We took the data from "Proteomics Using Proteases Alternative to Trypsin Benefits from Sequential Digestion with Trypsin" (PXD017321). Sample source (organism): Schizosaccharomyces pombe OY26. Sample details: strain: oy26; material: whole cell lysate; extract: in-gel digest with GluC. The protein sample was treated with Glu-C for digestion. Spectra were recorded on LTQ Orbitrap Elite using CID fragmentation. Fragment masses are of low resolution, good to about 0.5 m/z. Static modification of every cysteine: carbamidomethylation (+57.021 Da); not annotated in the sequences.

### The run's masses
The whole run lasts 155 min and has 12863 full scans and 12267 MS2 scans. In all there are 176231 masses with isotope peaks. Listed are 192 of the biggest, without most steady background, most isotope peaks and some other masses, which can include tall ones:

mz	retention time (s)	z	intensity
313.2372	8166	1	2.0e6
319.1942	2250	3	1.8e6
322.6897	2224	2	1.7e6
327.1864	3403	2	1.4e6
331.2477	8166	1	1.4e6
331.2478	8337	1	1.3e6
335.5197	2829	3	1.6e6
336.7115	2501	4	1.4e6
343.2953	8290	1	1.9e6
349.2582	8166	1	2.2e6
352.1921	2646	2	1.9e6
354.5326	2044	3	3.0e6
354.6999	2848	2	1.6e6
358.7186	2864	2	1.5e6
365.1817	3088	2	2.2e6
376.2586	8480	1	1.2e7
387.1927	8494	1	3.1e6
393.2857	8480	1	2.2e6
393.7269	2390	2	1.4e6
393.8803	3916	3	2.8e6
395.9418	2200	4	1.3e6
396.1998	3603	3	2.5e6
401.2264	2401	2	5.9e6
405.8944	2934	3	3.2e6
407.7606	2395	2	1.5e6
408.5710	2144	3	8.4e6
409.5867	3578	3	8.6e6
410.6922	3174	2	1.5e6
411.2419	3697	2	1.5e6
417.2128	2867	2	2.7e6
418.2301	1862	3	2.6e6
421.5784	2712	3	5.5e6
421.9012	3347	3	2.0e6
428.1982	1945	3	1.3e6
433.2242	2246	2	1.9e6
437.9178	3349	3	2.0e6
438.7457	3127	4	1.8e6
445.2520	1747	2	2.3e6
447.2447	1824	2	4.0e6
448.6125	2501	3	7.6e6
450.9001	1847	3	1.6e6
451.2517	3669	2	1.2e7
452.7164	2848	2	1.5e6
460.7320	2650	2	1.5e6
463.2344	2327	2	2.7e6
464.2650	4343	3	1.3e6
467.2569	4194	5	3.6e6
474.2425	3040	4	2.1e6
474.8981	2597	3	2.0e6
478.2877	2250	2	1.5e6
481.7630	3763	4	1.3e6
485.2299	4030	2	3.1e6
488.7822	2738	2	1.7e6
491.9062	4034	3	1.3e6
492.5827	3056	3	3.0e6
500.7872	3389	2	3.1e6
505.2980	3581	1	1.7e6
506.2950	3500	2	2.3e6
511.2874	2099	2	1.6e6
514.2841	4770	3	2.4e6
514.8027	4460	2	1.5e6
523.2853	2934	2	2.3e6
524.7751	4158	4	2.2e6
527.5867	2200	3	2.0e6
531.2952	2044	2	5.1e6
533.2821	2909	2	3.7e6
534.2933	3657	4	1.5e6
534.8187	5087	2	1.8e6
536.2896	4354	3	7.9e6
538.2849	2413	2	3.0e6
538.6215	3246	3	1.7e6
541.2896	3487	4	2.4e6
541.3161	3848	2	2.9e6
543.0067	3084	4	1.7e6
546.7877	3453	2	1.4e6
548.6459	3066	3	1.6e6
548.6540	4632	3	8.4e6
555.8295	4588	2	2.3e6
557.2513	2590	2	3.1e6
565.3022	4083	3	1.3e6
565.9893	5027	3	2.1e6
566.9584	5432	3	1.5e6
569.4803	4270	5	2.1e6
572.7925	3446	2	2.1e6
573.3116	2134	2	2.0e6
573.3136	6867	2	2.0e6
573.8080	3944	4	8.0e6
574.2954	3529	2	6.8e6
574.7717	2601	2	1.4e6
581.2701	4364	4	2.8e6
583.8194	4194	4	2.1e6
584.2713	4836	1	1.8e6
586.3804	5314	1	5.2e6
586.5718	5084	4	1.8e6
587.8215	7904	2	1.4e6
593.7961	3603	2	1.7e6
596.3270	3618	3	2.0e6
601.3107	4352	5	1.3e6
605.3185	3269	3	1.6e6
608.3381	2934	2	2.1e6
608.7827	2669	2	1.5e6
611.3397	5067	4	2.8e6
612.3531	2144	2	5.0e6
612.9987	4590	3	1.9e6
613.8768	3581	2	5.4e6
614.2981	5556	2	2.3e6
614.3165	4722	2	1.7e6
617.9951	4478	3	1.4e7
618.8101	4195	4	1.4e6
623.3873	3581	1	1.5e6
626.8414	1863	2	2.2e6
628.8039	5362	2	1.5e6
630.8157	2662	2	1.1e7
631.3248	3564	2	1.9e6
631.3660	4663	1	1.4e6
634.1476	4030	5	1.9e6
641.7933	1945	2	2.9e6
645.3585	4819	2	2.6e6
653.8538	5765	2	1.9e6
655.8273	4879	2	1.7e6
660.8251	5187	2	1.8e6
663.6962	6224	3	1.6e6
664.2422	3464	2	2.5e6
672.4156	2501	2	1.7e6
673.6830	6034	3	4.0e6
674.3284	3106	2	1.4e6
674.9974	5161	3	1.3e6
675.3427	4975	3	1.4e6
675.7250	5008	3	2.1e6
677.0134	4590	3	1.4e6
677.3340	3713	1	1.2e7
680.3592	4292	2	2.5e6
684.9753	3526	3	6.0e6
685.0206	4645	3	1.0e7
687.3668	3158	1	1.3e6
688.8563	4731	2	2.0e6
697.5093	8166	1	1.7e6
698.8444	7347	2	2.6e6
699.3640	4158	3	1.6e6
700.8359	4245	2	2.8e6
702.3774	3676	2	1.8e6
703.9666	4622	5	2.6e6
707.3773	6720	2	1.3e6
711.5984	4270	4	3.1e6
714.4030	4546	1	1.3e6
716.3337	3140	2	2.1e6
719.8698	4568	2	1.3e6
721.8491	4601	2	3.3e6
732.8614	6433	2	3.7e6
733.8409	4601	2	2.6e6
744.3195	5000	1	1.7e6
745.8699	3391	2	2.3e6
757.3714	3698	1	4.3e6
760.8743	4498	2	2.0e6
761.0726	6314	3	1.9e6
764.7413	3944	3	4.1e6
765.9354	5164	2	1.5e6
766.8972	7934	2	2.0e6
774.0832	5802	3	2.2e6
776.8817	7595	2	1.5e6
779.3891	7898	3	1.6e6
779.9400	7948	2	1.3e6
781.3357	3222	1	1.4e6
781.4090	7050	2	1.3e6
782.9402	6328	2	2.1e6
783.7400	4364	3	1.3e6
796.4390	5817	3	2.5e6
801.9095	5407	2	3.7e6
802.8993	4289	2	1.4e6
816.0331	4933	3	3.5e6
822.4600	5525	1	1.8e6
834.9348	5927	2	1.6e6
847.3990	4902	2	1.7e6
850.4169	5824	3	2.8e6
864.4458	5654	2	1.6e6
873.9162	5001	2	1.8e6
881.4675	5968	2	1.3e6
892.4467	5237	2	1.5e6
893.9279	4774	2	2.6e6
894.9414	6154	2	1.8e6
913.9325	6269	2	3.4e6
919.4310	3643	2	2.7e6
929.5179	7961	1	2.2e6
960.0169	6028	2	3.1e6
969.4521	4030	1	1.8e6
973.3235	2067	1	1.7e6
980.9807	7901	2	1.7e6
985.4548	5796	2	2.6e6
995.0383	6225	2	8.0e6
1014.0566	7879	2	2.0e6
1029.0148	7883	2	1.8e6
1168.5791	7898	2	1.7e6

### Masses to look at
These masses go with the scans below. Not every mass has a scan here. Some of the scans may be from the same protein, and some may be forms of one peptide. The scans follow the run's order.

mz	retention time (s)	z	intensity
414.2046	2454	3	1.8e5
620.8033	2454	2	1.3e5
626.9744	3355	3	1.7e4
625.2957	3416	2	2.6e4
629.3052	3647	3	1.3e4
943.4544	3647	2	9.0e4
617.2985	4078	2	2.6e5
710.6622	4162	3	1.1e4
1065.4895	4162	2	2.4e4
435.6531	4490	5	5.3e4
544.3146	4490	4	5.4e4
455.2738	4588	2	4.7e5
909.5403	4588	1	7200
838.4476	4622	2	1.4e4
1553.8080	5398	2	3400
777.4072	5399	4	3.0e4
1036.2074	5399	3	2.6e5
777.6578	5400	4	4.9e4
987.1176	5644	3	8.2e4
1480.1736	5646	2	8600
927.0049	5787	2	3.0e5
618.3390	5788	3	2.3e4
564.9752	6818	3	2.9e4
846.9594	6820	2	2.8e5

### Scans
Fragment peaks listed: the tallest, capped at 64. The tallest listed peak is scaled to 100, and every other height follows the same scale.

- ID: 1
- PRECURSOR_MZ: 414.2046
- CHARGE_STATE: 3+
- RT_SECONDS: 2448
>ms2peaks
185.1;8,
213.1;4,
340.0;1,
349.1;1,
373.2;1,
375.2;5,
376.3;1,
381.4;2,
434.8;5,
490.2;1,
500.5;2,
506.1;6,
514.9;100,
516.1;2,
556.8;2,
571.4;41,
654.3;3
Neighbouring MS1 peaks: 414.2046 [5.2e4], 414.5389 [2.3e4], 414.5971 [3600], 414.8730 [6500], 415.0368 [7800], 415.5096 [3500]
First choice: VLCYSKDARE [secure, 99%]
Fragment ions: 185.1 -> a2; 213.1 -> b2; 375.2 -> y3; 376.3 -> y3 isotope; 434.8 -> y7 2+; 514.9 -> y8 2+; 571.4 -> y9 2+

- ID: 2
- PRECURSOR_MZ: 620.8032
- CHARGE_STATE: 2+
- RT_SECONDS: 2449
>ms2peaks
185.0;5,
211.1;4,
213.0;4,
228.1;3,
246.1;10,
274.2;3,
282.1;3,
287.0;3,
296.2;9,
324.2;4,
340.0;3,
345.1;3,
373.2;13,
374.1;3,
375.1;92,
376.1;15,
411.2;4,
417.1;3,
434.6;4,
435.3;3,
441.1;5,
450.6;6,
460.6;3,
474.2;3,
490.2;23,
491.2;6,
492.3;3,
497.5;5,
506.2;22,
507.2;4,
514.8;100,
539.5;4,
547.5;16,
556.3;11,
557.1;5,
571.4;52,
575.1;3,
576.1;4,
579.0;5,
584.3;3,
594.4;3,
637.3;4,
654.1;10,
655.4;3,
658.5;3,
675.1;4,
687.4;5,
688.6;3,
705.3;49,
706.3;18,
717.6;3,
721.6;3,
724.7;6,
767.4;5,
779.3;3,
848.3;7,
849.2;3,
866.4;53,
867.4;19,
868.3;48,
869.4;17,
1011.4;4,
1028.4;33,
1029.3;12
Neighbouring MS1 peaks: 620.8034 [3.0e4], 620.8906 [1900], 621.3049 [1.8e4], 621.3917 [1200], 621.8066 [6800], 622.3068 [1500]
The same neutral mass as scan 1, in a different charge state and at about the same time. The peaks in common include that scan's y3, y8 2+ and y9 2+.
First choice: VLCYSKDARE [secure, 99%]
Fragment ions: 287.0 -> y2-NH3; 345.1 -> a3; 373.2 -> b3; 374.1 -> b3 isotope; 375.1 -> y3; 376.1 -> y3 isotope; 490.2 -> y4; 491.2 -> y4 isotope; 506.2 -> y8-H2O 2+ or y8-NH3 2+; 514.8 -> y8 2+; 547.5 -> b9 2+; 571.4 -> y9 2+; 687.4 -> y6-H2O; 705.3 -> y6; 706.3 -> y6 isotope; 848.3 -> b7-H2O; 849.2 -> b7-H2O isotope; 866.4 -> b7; 867.4 -> b7 isotope; 868.3 -> y7; 869.4 -> y7 isotope; 1011.4 -> y8-NH3; 1028.4 -> y8; 1029.3 -> y8 isotope

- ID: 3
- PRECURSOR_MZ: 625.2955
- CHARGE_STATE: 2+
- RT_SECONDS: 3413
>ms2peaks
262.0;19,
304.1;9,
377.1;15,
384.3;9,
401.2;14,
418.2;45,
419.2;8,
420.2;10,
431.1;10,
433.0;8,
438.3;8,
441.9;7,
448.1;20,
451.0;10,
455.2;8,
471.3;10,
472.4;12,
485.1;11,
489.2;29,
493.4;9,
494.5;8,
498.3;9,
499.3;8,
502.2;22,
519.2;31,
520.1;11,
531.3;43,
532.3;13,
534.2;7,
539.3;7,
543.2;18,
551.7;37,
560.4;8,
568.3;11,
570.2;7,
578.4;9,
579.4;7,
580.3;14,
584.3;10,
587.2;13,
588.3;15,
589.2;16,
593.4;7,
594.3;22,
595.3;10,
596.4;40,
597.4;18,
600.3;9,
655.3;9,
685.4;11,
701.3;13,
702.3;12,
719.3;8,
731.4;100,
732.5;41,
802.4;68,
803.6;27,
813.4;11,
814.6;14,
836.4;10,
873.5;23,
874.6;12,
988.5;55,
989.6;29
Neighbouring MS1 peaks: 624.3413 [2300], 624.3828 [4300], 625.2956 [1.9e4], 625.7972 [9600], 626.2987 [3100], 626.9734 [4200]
First choice: NM[Oxidation]DAALSINRE [secure, 98%]
Fragment ions: 262.0 -> b2; 304.1 -> y2; 377.1 -> b3; 401.2 -> y3-NH3; 418.2 -> y3; 419.2 -> y3 isotope; 420.2 -> a4; 431.1 -> b4-NH3; 448.1 -> b4; 502.2 -> b5-NH3; 519.2 -> b5; 520.1 -> b5 isotope; 531.3 -> y4; 532.3 -> y4 isotope; 551.7 -> b10 2+; 568.3 -> y10 2+; 600.3 -> y5-H2O; 701.3 -> b7-H2O; 719.3 -> b7; 731.4 -> y6; 732.5 -> y6 isotope; 802.4 -> y7; 873.5 -> y8; 874.6 -> y8 isotope; 988.5 -> y9; 989.6 -> y9 isotope

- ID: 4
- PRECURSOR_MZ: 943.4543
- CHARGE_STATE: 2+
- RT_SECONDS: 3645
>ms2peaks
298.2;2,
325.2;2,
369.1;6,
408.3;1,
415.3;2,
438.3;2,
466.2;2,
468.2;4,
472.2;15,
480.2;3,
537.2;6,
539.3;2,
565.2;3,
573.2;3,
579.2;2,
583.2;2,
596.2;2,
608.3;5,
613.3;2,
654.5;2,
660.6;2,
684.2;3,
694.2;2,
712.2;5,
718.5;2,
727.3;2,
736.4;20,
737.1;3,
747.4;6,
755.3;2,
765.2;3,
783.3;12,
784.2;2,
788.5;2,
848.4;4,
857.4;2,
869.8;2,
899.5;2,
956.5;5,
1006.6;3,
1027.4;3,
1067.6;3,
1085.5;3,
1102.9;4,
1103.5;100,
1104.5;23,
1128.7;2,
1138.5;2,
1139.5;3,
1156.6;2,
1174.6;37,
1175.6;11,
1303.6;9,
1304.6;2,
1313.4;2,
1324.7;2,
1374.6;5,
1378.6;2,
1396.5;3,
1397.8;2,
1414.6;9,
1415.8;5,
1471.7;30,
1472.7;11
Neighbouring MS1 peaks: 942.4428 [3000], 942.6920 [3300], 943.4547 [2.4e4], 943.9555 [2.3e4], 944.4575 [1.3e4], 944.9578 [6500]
First choice: VADEPAEAPASTSSTPKVE [secure, 99%]
Fragment ions: 468.2 -> y9 2+; 472.2 -> y4; 565.2 -> b6-H2O; 573.2 -> y5; 583.2 -> b6; 684.2 -> a7; 694.2 -> b7-H2O; 712.2 -> b7; 736.4 -> y15 2+; 747.4 -> y7; 755.3 -> a8; 765.2 -> b8-H2O; 783.3 -> b8; 784.2 -> b8 isotope; 848.4 -> y8; 1085.5 -> y11-H2O; 1103.5 -> y11; 1104.5 -> y11 isotope; 1139.5 -> b12; 1156.6 -> y12-H2O; 1174.6 -> y12; 1175.6 -> y12 isotope; 1303.6 -> y13; 1304.6 -> y13 isotope; 1374.6 -> y14; 1396.5 -> b15-H2O; 1414.6 -> b15; 1415.8 -> b15 isotope; 1471.7 -> y15; 1472.7 -> y15 isotope

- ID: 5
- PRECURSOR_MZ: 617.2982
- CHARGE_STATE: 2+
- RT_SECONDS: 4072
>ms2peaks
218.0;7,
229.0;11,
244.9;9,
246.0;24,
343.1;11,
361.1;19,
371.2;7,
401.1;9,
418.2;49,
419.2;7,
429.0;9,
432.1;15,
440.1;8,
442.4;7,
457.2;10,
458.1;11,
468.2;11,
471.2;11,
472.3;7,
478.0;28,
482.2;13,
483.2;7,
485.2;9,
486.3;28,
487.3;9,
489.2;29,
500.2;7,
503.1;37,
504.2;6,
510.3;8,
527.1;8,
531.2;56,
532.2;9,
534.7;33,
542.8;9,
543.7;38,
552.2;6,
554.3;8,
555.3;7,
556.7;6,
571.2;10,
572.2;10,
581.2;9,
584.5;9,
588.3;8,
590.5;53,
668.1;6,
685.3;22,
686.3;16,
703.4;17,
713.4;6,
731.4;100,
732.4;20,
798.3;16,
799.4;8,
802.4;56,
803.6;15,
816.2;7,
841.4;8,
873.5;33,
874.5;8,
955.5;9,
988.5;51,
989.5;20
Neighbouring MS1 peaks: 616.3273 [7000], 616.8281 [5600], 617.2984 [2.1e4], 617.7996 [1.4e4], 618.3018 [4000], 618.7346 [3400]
Compared with scan 3, the neutral mass is about 15.99 Da lighter. Shared peaks include scan 3's y3, y4, y6, y7, y8 and y9. Shifted by that mass: that scan's b2 to 246.0, b3 to 361.1, b4 to 432.1, b5 to 503.1, b7 to 703.4.
First choice: NMDAALSINRE [secure, 98%]
Fragment ions: 218.0 -> a2; 229.0 -> b2-NH3; 246.0 -> b2; 343.1 -> b3-H2O; 361.1 -> b3; 401.1 -> y3-NH3; 418.2 -> y3; 419.2 -> y3 isotope; 432.1 -> b4; 485.2 -> b5-H2O; 503.1 -> b5; 504.2 -> b5 isotope; 531.2 -> y4; 532.2 -> y4 isotope; 543.7 -> b10 2+; 588.3 -> a6; 685.3 -> b7-H2O; 703.4 -> b7; 713.4 -> y6-H2O; 731.4 -> y6; 732.4 -> y6 isotope; 798.3 -> b8-H2O; 802.4 -> y7; 816.2 -> b8; 873.5 -> y8; 874.5 -> y8 isotope; 988.5 -> y9; 989.5 -> y9 isotope

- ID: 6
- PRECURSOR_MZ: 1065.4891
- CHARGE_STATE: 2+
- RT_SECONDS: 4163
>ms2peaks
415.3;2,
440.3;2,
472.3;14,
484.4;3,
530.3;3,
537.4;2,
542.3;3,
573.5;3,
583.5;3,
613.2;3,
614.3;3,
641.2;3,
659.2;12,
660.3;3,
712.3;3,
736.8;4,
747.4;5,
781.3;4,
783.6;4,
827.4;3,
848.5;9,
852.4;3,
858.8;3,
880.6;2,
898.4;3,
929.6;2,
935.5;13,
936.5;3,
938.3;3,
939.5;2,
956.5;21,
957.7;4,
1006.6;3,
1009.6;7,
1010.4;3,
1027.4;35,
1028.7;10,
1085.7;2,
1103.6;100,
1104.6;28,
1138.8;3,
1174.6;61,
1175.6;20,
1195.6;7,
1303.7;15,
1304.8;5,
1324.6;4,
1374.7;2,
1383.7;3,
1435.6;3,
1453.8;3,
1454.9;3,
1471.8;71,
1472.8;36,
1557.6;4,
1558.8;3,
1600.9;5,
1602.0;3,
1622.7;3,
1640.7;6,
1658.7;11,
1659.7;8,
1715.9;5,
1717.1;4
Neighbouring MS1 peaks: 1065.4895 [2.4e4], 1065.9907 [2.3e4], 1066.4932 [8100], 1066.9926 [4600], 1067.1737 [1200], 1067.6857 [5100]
Compared with scan 4, the neutral mass is about 244.07 Da heavier. The peaks in common include scan 4's y4, y7, y8, y11, y12, y13, y14 and y15. Shifted by that mass: that scan's b6 to 827.4 (b8 here), b7 to 956.5 (b9 here), b8 to 1027.4 (b10 here), b12 to 1383.7 (b14 here), b15 to 1658.7 (b17 here).
First choice: DEVADEPAEAPASTSSTPKVE [secure, 99%]
Fragment ions: 415.3 -> b4; 472.3 -> y4; 530.3 -> b5; 641.2 -> b6-H2O; 659.2 -> b6; 747.4 -> y7; 827.4 -> b8; 848.5 -> y8; 935.5 -> y9; 936.5 -> y9 isotope; 938.3 -> b9-H2O; 939.5 -> b9-H2O isotope; 956.5 -> b9; 957.7 -> b9 isotope; 1006.6 -> y10; 1027.4 -> b10; 1085.7 -> y11-H2O; 1103.6 -> y11; 1104.6 -> y11 isotope; 1174.6 -> y12; 1175.6 -> y12 isotope; 1195.6 -> b12; 1303.7 -> y13; 1304.8 -> y13 isotope; 1374.7 -> y14; 1383.7 -> b14; 1453.8 -> y15-H2O; 1454.9 -> y15-H2O isotope; 1471.8 -> y15; 1472.8 -> y15 isotope; 1557.6 -> b16; 1558.8 -> b16 isotope; 1600.9 -> y16; 1602.0 -> y16 isotope; 1640.7 -> b17-H2O; 1658.7 -> b17; 1659.7 -> b17 isotope; 1715.9 -> y17; 1717.1 -> y17 isotope

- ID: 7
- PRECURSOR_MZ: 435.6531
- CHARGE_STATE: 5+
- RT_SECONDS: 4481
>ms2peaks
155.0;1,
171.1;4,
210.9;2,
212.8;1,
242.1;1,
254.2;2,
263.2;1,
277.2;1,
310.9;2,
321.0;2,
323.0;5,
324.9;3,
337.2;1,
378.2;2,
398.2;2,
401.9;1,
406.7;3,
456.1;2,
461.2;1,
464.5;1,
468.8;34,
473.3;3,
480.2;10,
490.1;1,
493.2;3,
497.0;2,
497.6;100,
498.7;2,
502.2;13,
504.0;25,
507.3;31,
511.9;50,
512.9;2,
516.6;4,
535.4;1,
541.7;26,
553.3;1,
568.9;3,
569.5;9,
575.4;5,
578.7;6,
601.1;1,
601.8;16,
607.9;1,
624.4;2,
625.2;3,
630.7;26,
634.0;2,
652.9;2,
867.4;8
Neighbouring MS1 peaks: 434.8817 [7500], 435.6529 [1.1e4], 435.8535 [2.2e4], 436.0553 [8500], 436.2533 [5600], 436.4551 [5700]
First choice: IGPSPTLAGMAKRTLKLKYE [probable, 95%]
Fragment ions: 171.1 -> b2; 480.2 -> y12 3+; 504.0 -> y13 3+; 541.7 -> y14 3+ or b16 3+; 601.8 -> y16-H2O 3+ or y16-NH3 3+; 630.7 -> y17-H2O 3+ or y17-NH3 3+

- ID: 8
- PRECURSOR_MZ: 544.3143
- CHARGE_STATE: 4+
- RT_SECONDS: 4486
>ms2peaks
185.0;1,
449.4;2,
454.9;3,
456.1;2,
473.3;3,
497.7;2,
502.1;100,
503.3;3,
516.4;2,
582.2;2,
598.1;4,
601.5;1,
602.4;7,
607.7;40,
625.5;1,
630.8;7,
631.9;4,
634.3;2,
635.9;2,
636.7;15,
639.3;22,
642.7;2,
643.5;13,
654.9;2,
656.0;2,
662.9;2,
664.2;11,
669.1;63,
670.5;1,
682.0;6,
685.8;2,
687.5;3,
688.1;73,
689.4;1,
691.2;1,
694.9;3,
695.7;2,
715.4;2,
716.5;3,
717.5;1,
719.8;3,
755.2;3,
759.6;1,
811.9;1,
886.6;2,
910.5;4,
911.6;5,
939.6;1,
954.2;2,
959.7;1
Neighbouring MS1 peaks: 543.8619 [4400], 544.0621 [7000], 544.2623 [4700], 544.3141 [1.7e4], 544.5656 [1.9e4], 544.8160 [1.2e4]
First choice: IGPSPTLAGMAKRTLKLKYE [probable, 90%]
Fragment ions: 607.7 -> y16 3+; 636.7 -> y17 3+; 669.1 -> y18 3+; 688.1 -> y19 3+; 755.2 -> y13 2+; 910.5 -> y16 2+

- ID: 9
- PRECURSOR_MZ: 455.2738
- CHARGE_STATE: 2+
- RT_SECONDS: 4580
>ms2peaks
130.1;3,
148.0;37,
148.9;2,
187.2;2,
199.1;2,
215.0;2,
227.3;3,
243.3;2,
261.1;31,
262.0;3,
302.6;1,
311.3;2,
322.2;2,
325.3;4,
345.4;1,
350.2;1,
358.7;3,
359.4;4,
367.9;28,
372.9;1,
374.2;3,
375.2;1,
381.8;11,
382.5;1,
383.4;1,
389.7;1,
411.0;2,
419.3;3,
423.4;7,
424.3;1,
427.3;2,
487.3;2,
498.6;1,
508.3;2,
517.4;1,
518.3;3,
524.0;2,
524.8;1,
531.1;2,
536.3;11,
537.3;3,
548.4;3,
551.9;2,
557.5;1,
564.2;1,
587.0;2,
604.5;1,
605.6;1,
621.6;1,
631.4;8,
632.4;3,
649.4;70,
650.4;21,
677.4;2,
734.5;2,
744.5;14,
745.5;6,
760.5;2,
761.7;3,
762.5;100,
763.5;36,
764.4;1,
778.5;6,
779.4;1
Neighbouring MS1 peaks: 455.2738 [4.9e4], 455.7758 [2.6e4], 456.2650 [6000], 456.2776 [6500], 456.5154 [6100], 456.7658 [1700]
First choice: LAHTLLLE [secure, 99%]
Fragment ions: 130.1 -> y1-H2O; 148.0 -> y1; 261.1 -> y2; 374.2 -> y3; 381.8 -> b7 2+; 423.4 -> b4; 424.3 -> b4 isotope; 518.3 -> b5-H2O; 536.3 -> b5; 537.3 -> b5 isotope; 631.4 -> b6-H2O; 632.4 -> b6-H2O isotope; 649.4 -> b6; 650.4 -> b6 isotope; 734.5 -> a7; 744.5 -> b7-H2O; 762.5 -> b7; 763.5 -> b7 isotope; 778.5 -> y7-H2O; 779.4 -> y7-H2O isotope

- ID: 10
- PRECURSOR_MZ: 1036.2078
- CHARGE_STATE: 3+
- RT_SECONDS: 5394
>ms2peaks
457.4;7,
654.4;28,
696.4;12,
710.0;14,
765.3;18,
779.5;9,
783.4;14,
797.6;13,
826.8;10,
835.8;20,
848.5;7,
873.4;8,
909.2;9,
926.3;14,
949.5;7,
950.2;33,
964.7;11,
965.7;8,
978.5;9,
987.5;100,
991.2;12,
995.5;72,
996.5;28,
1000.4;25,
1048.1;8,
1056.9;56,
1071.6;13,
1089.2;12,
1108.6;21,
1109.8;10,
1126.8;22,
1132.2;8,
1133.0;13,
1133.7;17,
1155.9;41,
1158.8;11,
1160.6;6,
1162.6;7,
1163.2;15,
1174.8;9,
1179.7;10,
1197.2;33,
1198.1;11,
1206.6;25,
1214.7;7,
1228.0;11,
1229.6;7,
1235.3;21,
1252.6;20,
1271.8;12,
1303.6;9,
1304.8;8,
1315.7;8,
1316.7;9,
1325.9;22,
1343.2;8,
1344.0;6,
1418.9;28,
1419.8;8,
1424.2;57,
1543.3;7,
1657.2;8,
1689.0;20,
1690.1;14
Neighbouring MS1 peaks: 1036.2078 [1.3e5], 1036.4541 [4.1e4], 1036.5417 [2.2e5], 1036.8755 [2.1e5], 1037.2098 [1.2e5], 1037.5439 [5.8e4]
First choice: TAAAAAPAATPAPAPAQTSAPAAALPDEPPKALE [probable, 90%]
Fragment ions: 457.4 -> b6; 654.4 -> y6; 696.4 -> b9; 710.0 -> y14 2+; 779.5 -> b10-H2O; 783.4 -> y7; 797.6 -> b10; 964.7 -> b23 2+; 978.5 -> y9-NH3 or y20-H2O 2+; 987.5 -> y20 2+; 991.2 -> b24-H2O 2+; 995.5 -> y9; 996.5 -> y9 isotope; 1000.4 -> b24 2+; 1056.9 -> b25 2+; 1071.6 -> y22 2+; 1108.6 -> y10; 1109.8 -> y10 isotope; 1133.7 -> b14; 1155.9 -> y24 2+; 1179.7 -> y11; 1197.2 -> y25-H2O 2+; 1206.6 -> y25 2+; 1303.6 -> y13-H2O; 1316.7 -> y28-H2O 2+; 1325.9 -> y28 2+; 1418.9 -> y14; 1419.8 -> y14 isotope; 1424.2 -> b32 2+; 1689.0 -> b20; 1690.1 -> b20 isotope

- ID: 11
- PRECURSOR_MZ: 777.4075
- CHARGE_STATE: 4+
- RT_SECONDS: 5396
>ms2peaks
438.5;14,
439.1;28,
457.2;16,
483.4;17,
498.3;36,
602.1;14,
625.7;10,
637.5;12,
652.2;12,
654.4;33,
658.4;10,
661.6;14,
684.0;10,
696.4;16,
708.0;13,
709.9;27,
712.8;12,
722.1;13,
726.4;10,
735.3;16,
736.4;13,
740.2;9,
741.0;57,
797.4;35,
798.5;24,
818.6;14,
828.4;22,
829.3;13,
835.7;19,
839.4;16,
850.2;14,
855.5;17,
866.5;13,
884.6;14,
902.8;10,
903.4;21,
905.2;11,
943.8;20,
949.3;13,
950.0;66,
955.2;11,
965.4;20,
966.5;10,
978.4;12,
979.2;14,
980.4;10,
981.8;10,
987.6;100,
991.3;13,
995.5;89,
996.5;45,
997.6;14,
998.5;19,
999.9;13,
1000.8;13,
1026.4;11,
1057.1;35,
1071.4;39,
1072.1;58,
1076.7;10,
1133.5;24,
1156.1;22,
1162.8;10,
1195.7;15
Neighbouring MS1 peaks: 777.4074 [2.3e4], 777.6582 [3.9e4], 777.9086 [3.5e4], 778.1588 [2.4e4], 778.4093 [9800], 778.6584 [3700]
Same neutral mass as scan 10, at another charge and at about the same time. The peaks in common include that scan's b10, b14, b24 2+, y6, y9, y20 2+, y22 2+ and y24 2+.
First choice: TAAAAAPAATPAPAPAQTSAPAAALPDEPPKALE [probable, 90%]
Fragment ions: 439.1 -> b6-H2O; 457.2 -> b6; 498.3 -> y9 2+; 654.4 -> y6; 797.4 -> b10; 798.5 -> b10 isotope; 839.4 -> y17 2+; 903.4 -> y18 2+; 965.4 -> b12; 966.5 -> b12 isotope; 987.6 -> y20 2+; 995.5 -> y9; 996.5 -> y9 isotope; 999.9 -> b24 2+; 1071.4 -> y22 2+; 1133.5 -> b14; 1156.1 -> y24 2+; 1162.8 -> b27 2+

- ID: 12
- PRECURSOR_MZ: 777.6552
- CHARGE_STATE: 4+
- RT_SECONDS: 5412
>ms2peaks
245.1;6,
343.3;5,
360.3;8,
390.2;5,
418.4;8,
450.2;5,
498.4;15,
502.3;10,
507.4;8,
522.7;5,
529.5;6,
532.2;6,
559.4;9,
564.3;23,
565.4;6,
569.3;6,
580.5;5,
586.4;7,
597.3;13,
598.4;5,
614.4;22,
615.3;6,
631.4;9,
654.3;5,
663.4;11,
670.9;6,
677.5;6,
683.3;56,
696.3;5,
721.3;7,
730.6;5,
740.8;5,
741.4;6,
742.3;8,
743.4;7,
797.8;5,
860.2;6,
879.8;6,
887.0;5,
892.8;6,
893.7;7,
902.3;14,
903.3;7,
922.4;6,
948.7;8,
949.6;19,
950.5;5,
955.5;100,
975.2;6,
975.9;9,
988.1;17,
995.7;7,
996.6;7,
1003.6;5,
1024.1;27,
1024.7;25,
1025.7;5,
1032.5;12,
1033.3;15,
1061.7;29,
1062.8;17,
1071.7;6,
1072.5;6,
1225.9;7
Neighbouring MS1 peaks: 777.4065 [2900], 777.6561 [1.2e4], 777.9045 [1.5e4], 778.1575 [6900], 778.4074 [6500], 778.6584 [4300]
First choice: TAAAAAPAATPAPAPAQTSAPAAALPDEPPKALE with an M+1 precursor [uncertain, 40%]; or TAAAAAPAATPAPAPAQ[Deamidated]TSAPAAALPDEPPKALE [outside chance, 10%]
Fragment ions, taking the likeliest candidate: 498.4 -> y9 2+; 597.3 -> a8; 654.3 -> y6; 696.3 -> b9; 893.7 -> b21 2+; 955.5 -> b23-H2O 2+; 995.7 -> y9; 1071.7 -> y22 2+

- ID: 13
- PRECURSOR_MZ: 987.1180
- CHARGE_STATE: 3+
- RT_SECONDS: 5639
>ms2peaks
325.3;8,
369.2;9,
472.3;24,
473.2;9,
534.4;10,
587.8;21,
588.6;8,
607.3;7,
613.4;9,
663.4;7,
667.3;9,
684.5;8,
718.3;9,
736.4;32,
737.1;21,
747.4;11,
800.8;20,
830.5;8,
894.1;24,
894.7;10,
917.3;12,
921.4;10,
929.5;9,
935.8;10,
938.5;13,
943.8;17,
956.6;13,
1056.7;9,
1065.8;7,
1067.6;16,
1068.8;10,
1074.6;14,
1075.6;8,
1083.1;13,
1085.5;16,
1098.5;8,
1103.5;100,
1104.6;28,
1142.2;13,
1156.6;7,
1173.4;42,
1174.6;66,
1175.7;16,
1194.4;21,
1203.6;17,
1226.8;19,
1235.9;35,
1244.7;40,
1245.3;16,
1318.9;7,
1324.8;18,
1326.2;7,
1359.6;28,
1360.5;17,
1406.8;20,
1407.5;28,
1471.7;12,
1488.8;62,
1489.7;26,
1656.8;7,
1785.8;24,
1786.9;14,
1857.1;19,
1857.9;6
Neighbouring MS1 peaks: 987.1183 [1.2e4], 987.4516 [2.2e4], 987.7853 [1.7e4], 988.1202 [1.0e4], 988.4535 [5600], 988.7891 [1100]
Compared with scan 6, this peptide measures about 829.37 Da heavier. Shared peaks include scan 6's y4, y7, y11, y12 and y15. Shifted by that mass: that scan's b5 to 1359.6 (b11 here), b6 to 1488.8 (b12 here), b8 to 1656.8 (b14 here), b9 to 1785.8 (b15 here).
First choice: IYYNFEDEVADEPAEAPASTSSTPKVE [secure, 99%]
Fragment ions: 472.3 -> y4; 473.2 -> y4 isotope; 684.5 -> b5-NH3; 736.4 -> y15 2+; 747.4 -> y7; 800.8 -> y16 2+; 894.1 -> y18 2+; 943.8 -> y19 2+; 1056.7 -> b19 2+ or y21-H2O 2+; 1065.8 -> y21 2+; 1074.6 -> b8; 1075.6 -> b8 isotope; 1085.5 -> y11-H2O; 1103.5 -> y11; 1104.6 -> y11 isotope; 1173.4 -> b9; 1174.6 -> y12; 1175.7 -> y12 isotope; 1194.4 -> b22 2+; 1203.6 -> y23 2+; 1235.9 -> b23-H2O 2+; 1244.7 -> b10 or b23 2+; 1359.6 -> b11; 1360.5 -> b11 isotope; 1406.8 -> b26 2+; 1471.7 -> y15; 1488.8 -> b12; 1489.7 -> b12 isotope; 1656.8 -> b14; 1785.8 -> b15

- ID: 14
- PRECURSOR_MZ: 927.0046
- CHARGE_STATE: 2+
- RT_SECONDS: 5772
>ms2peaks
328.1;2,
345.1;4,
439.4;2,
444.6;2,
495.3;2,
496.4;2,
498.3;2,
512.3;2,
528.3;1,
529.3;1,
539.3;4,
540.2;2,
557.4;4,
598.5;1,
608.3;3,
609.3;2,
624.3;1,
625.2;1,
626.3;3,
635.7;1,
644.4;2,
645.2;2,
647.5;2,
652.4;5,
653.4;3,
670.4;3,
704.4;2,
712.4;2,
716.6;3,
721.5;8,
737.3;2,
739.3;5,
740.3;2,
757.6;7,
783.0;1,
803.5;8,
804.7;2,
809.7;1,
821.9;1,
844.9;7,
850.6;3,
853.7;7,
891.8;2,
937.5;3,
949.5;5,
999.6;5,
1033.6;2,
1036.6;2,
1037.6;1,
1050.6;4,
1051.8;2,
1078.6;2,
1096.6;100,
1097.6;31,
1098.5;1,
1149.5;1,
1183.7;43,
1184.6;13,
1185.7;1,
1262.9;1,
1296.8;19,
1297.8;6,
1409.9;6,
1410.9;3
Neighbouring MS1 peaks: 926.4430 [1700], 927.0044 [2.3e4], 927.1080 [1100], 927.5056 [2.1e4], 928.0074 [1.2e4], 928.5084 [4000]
First choice: TQDVILSPPVSAERIVE [secure, 99%]
Fragment ions: 345.1 -> b3; 539.3 -> b5-H2O; 540.2 -> b5-H2O isotope; 557.4 -> b5; 652.4 -> b6-H2O; 670.4 -> b6; 716.6 -> y6; 757.6 -> b7; 803.5 -> y7; 804.7 -> y7 isotope; 999.6 -> y9; 1050.6 -> b10; 1078.6 -> y10-H2O; 1096.6 -> y10; 1097.6 -> y10 isotope; 1183.7 -> y11; 1184.6 -> y11 isotope; 1296.8 -> y12; 1297.8 -> y12 isotope; 1409.9 -> y13; 1410.9 -> y13 isotope

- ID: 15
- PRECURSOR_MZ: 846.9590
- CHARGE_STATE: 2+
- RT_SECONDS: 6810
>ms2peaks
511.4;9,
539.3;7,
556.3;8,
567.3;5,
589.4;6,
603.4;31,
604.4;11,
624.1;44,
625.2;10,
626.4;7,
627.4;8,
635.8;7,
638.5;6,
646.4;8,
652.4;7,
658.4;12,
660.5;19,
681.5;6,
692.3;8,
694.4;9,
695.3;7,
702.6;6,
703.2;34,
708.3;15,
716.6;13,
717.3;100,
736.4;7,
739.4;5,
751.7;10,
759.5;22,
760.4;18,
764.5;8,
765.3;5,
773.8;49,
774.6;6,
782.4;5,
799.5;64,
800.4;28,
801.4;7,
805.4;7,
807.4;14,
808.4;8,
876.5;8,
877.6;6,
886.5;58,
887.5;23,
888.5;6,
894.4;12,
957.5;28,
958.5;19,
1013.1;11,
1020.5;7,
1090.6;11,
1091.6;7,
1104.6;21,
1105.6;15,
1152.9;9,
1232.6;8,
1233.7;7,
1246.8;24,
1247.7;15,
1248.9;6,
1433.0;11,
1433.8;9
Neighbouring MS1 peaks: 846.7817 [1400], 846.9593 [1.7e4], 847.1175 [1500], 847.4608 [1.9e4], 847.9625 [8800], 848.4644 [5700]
First choice: LLAYQFASPVRWIE [secure, 99%]
Fragment ions: 589.4 -> b5; 603.4 -> y4; 604.4 -> y4 isotope; 624.1 -> b11 2+; 708.3 -> a6; 717.3 -> b12 2+; 736.4 -> b6; 773.8 -> b13 2+; 782.4 -> y6-NH3; 799.5 -> y6; 800.4 -> y6 isotope; 807.4 -> b7; 808.4 -> b7 isotope; 876.5 -> b8-H2O; 886.5 -> y7; 887.5 -> y7 isotope; 894.4 -> b8; 957.5 -> y8; 958.5 -> y8 isotope; 1090.6 -> b10; 1091.6 -> b10 isotope; 1104.6 -> y9; 1105.6 -> y9 isotope; 1232.6 -> y10; 1233.7 -> y10 isotope; 1246.8 -> b11; 1247.7 -> b11 isotope

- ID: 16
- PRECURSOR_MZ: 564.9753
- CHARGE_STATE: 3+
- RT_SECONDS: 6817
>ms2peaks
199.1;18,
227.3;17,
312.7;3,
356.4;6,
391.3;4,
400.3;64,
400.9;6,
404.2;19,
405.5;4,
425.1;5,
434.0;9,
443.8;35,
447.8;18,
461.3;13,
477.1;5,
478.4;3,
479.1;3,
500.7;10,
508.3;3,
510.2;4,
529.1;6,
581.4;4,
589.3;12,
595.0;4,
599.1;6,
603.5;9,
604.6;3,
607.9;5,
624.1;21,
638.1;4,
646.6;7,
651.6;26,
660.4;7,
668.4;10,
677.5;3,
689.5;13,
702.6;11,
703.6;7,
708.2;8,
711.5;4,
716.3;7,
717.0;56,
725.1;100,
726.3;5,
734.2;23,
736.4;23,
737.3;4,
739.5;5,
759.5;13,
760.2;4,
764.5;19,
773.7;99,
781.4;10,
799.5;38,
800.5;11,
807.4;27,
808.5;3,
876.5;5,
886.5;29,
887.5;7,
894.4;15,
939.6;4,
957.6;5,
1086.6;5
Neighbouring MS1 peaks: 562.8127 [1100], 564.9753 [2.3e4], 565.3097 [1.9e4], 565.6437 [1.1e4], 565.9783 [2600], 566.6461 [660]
The same neutral mass as scan 15, in a different charge state and at about the same time. Shared peaks include that scan's b8, b11 2+, b12 2+, b13 2+, y4, y6, y7 and y8.
First choice: LLAYQFASPVRWIE [secure, 99%]
Fragment ions: 227.3 -> b2; 400.3 -> y6 2+; 404.2 -> b7 2+; 443.8 -> y7 2+; 447.8 -> b8 2+; 461.3 -> b4; 589.3 -> b5; 603.5 -> y4; 604.6 -> y4 isotope; 607.9 -> y10-H2O 2+; 624.1 -> b11 2+; 689.5 -> y11-H2O 2+; 702.6 -> y5; 708.2 -> b12-H2O 2+; 717.0 -> b12 2+; 725.1 -> y12-H2O 2+; 734.2 -> y12 2+; 736.4 -> b6; 737.3 -> b6 isotope; 764.5 -> b13-H2O 2+; 773.7 -> b13 2+; 781.4 -> y6-H2O or y13-H2O 2+; 799.5 -> y6; 800.5 -> y6 isotope; 807.4 -> b7; 808.5 -> b7 isotope; 876.5 -> b8-H2O; 886.5 -> y7; 887.5 -> y7 isotope; 894.4 -> b8; 939.6 -> y8-H2O; 957.6 -> y8; 1086.6 -> y9-H2O

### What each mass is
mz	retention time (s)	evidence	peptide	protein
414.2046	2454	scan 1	VLCYSKDARE	fas2
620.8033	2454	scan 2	VLCYSKDARE	fas2
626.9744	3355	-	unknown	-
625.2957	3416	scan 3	NM[Oxidation]DAALSINRE	fas2
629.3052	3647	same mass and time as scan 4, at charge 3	VADEPAEAPASTSSTPKVE	fas2
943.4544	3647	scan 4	VADEPAEAPASTSSTPKVE	fas2
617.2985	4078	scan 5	NMDAALSINRE	fas2
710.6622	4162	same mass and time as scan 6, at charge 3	DEVADEPAEAPASTSSTPKVE	fas2
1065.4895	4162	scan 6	DEVADEPAEAPASTSSTPKVE	fas2
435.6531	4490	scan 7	IGPSPTLAGMAKRTLKLKYE	fas2
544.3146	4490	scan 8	IGPSPTLAGMAKRTLKLKYE	fas2
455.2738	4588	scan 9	LAHTLLLE	fas2
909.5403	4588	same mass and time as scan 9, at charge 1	LAHTLLLE	fas2
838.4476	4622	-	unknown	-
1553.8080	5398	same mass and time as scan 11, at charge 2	TAAAAAPAATPAPAPAQTSAPAAALPDEPPKALE	fas2
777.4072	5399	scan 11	TAAAAAPAATPAPAPAQTSAPAAALPDEPPKALE	fas2
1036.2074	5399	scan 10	TAAAAAPAATPAPAPAQTSAPAAALPDEPPKALE	fas2
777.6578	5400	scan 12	TAAAAAPAATPAPAPAQTSAPAAALPDEPPKALE with an M+1 precursor (only a guess)	fas2, if the peptide is right
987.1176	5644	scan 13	IYYNFEDEVADEPAEAPASTSSTPKVE	fas2
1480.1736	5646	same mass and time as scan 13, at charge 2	IYYNFEDEVADEPAEAPASTSSTPKVE	fas2
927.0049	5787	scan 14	TQDVILSPPVSAERIVE	fas2
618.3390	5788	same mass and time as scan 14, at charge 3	TQDVILSPPVSAERIVE	fas2
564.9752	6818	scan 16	LLAYQFASPVRWIE	fas2
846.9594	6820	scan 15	LLAYQFASPVRWIE	fas2

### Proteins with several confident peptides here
- Scans 1, 2, 3, 4, 5, 6, 7, 8, 9, 10, 11, 13, 14, 15 and 16: 10 peptides of Fatty acid synthase subunit alpha (fas2, Q10289). These scans cover residues 9-149 of its 1842 residues. Scan 12 may belong here too.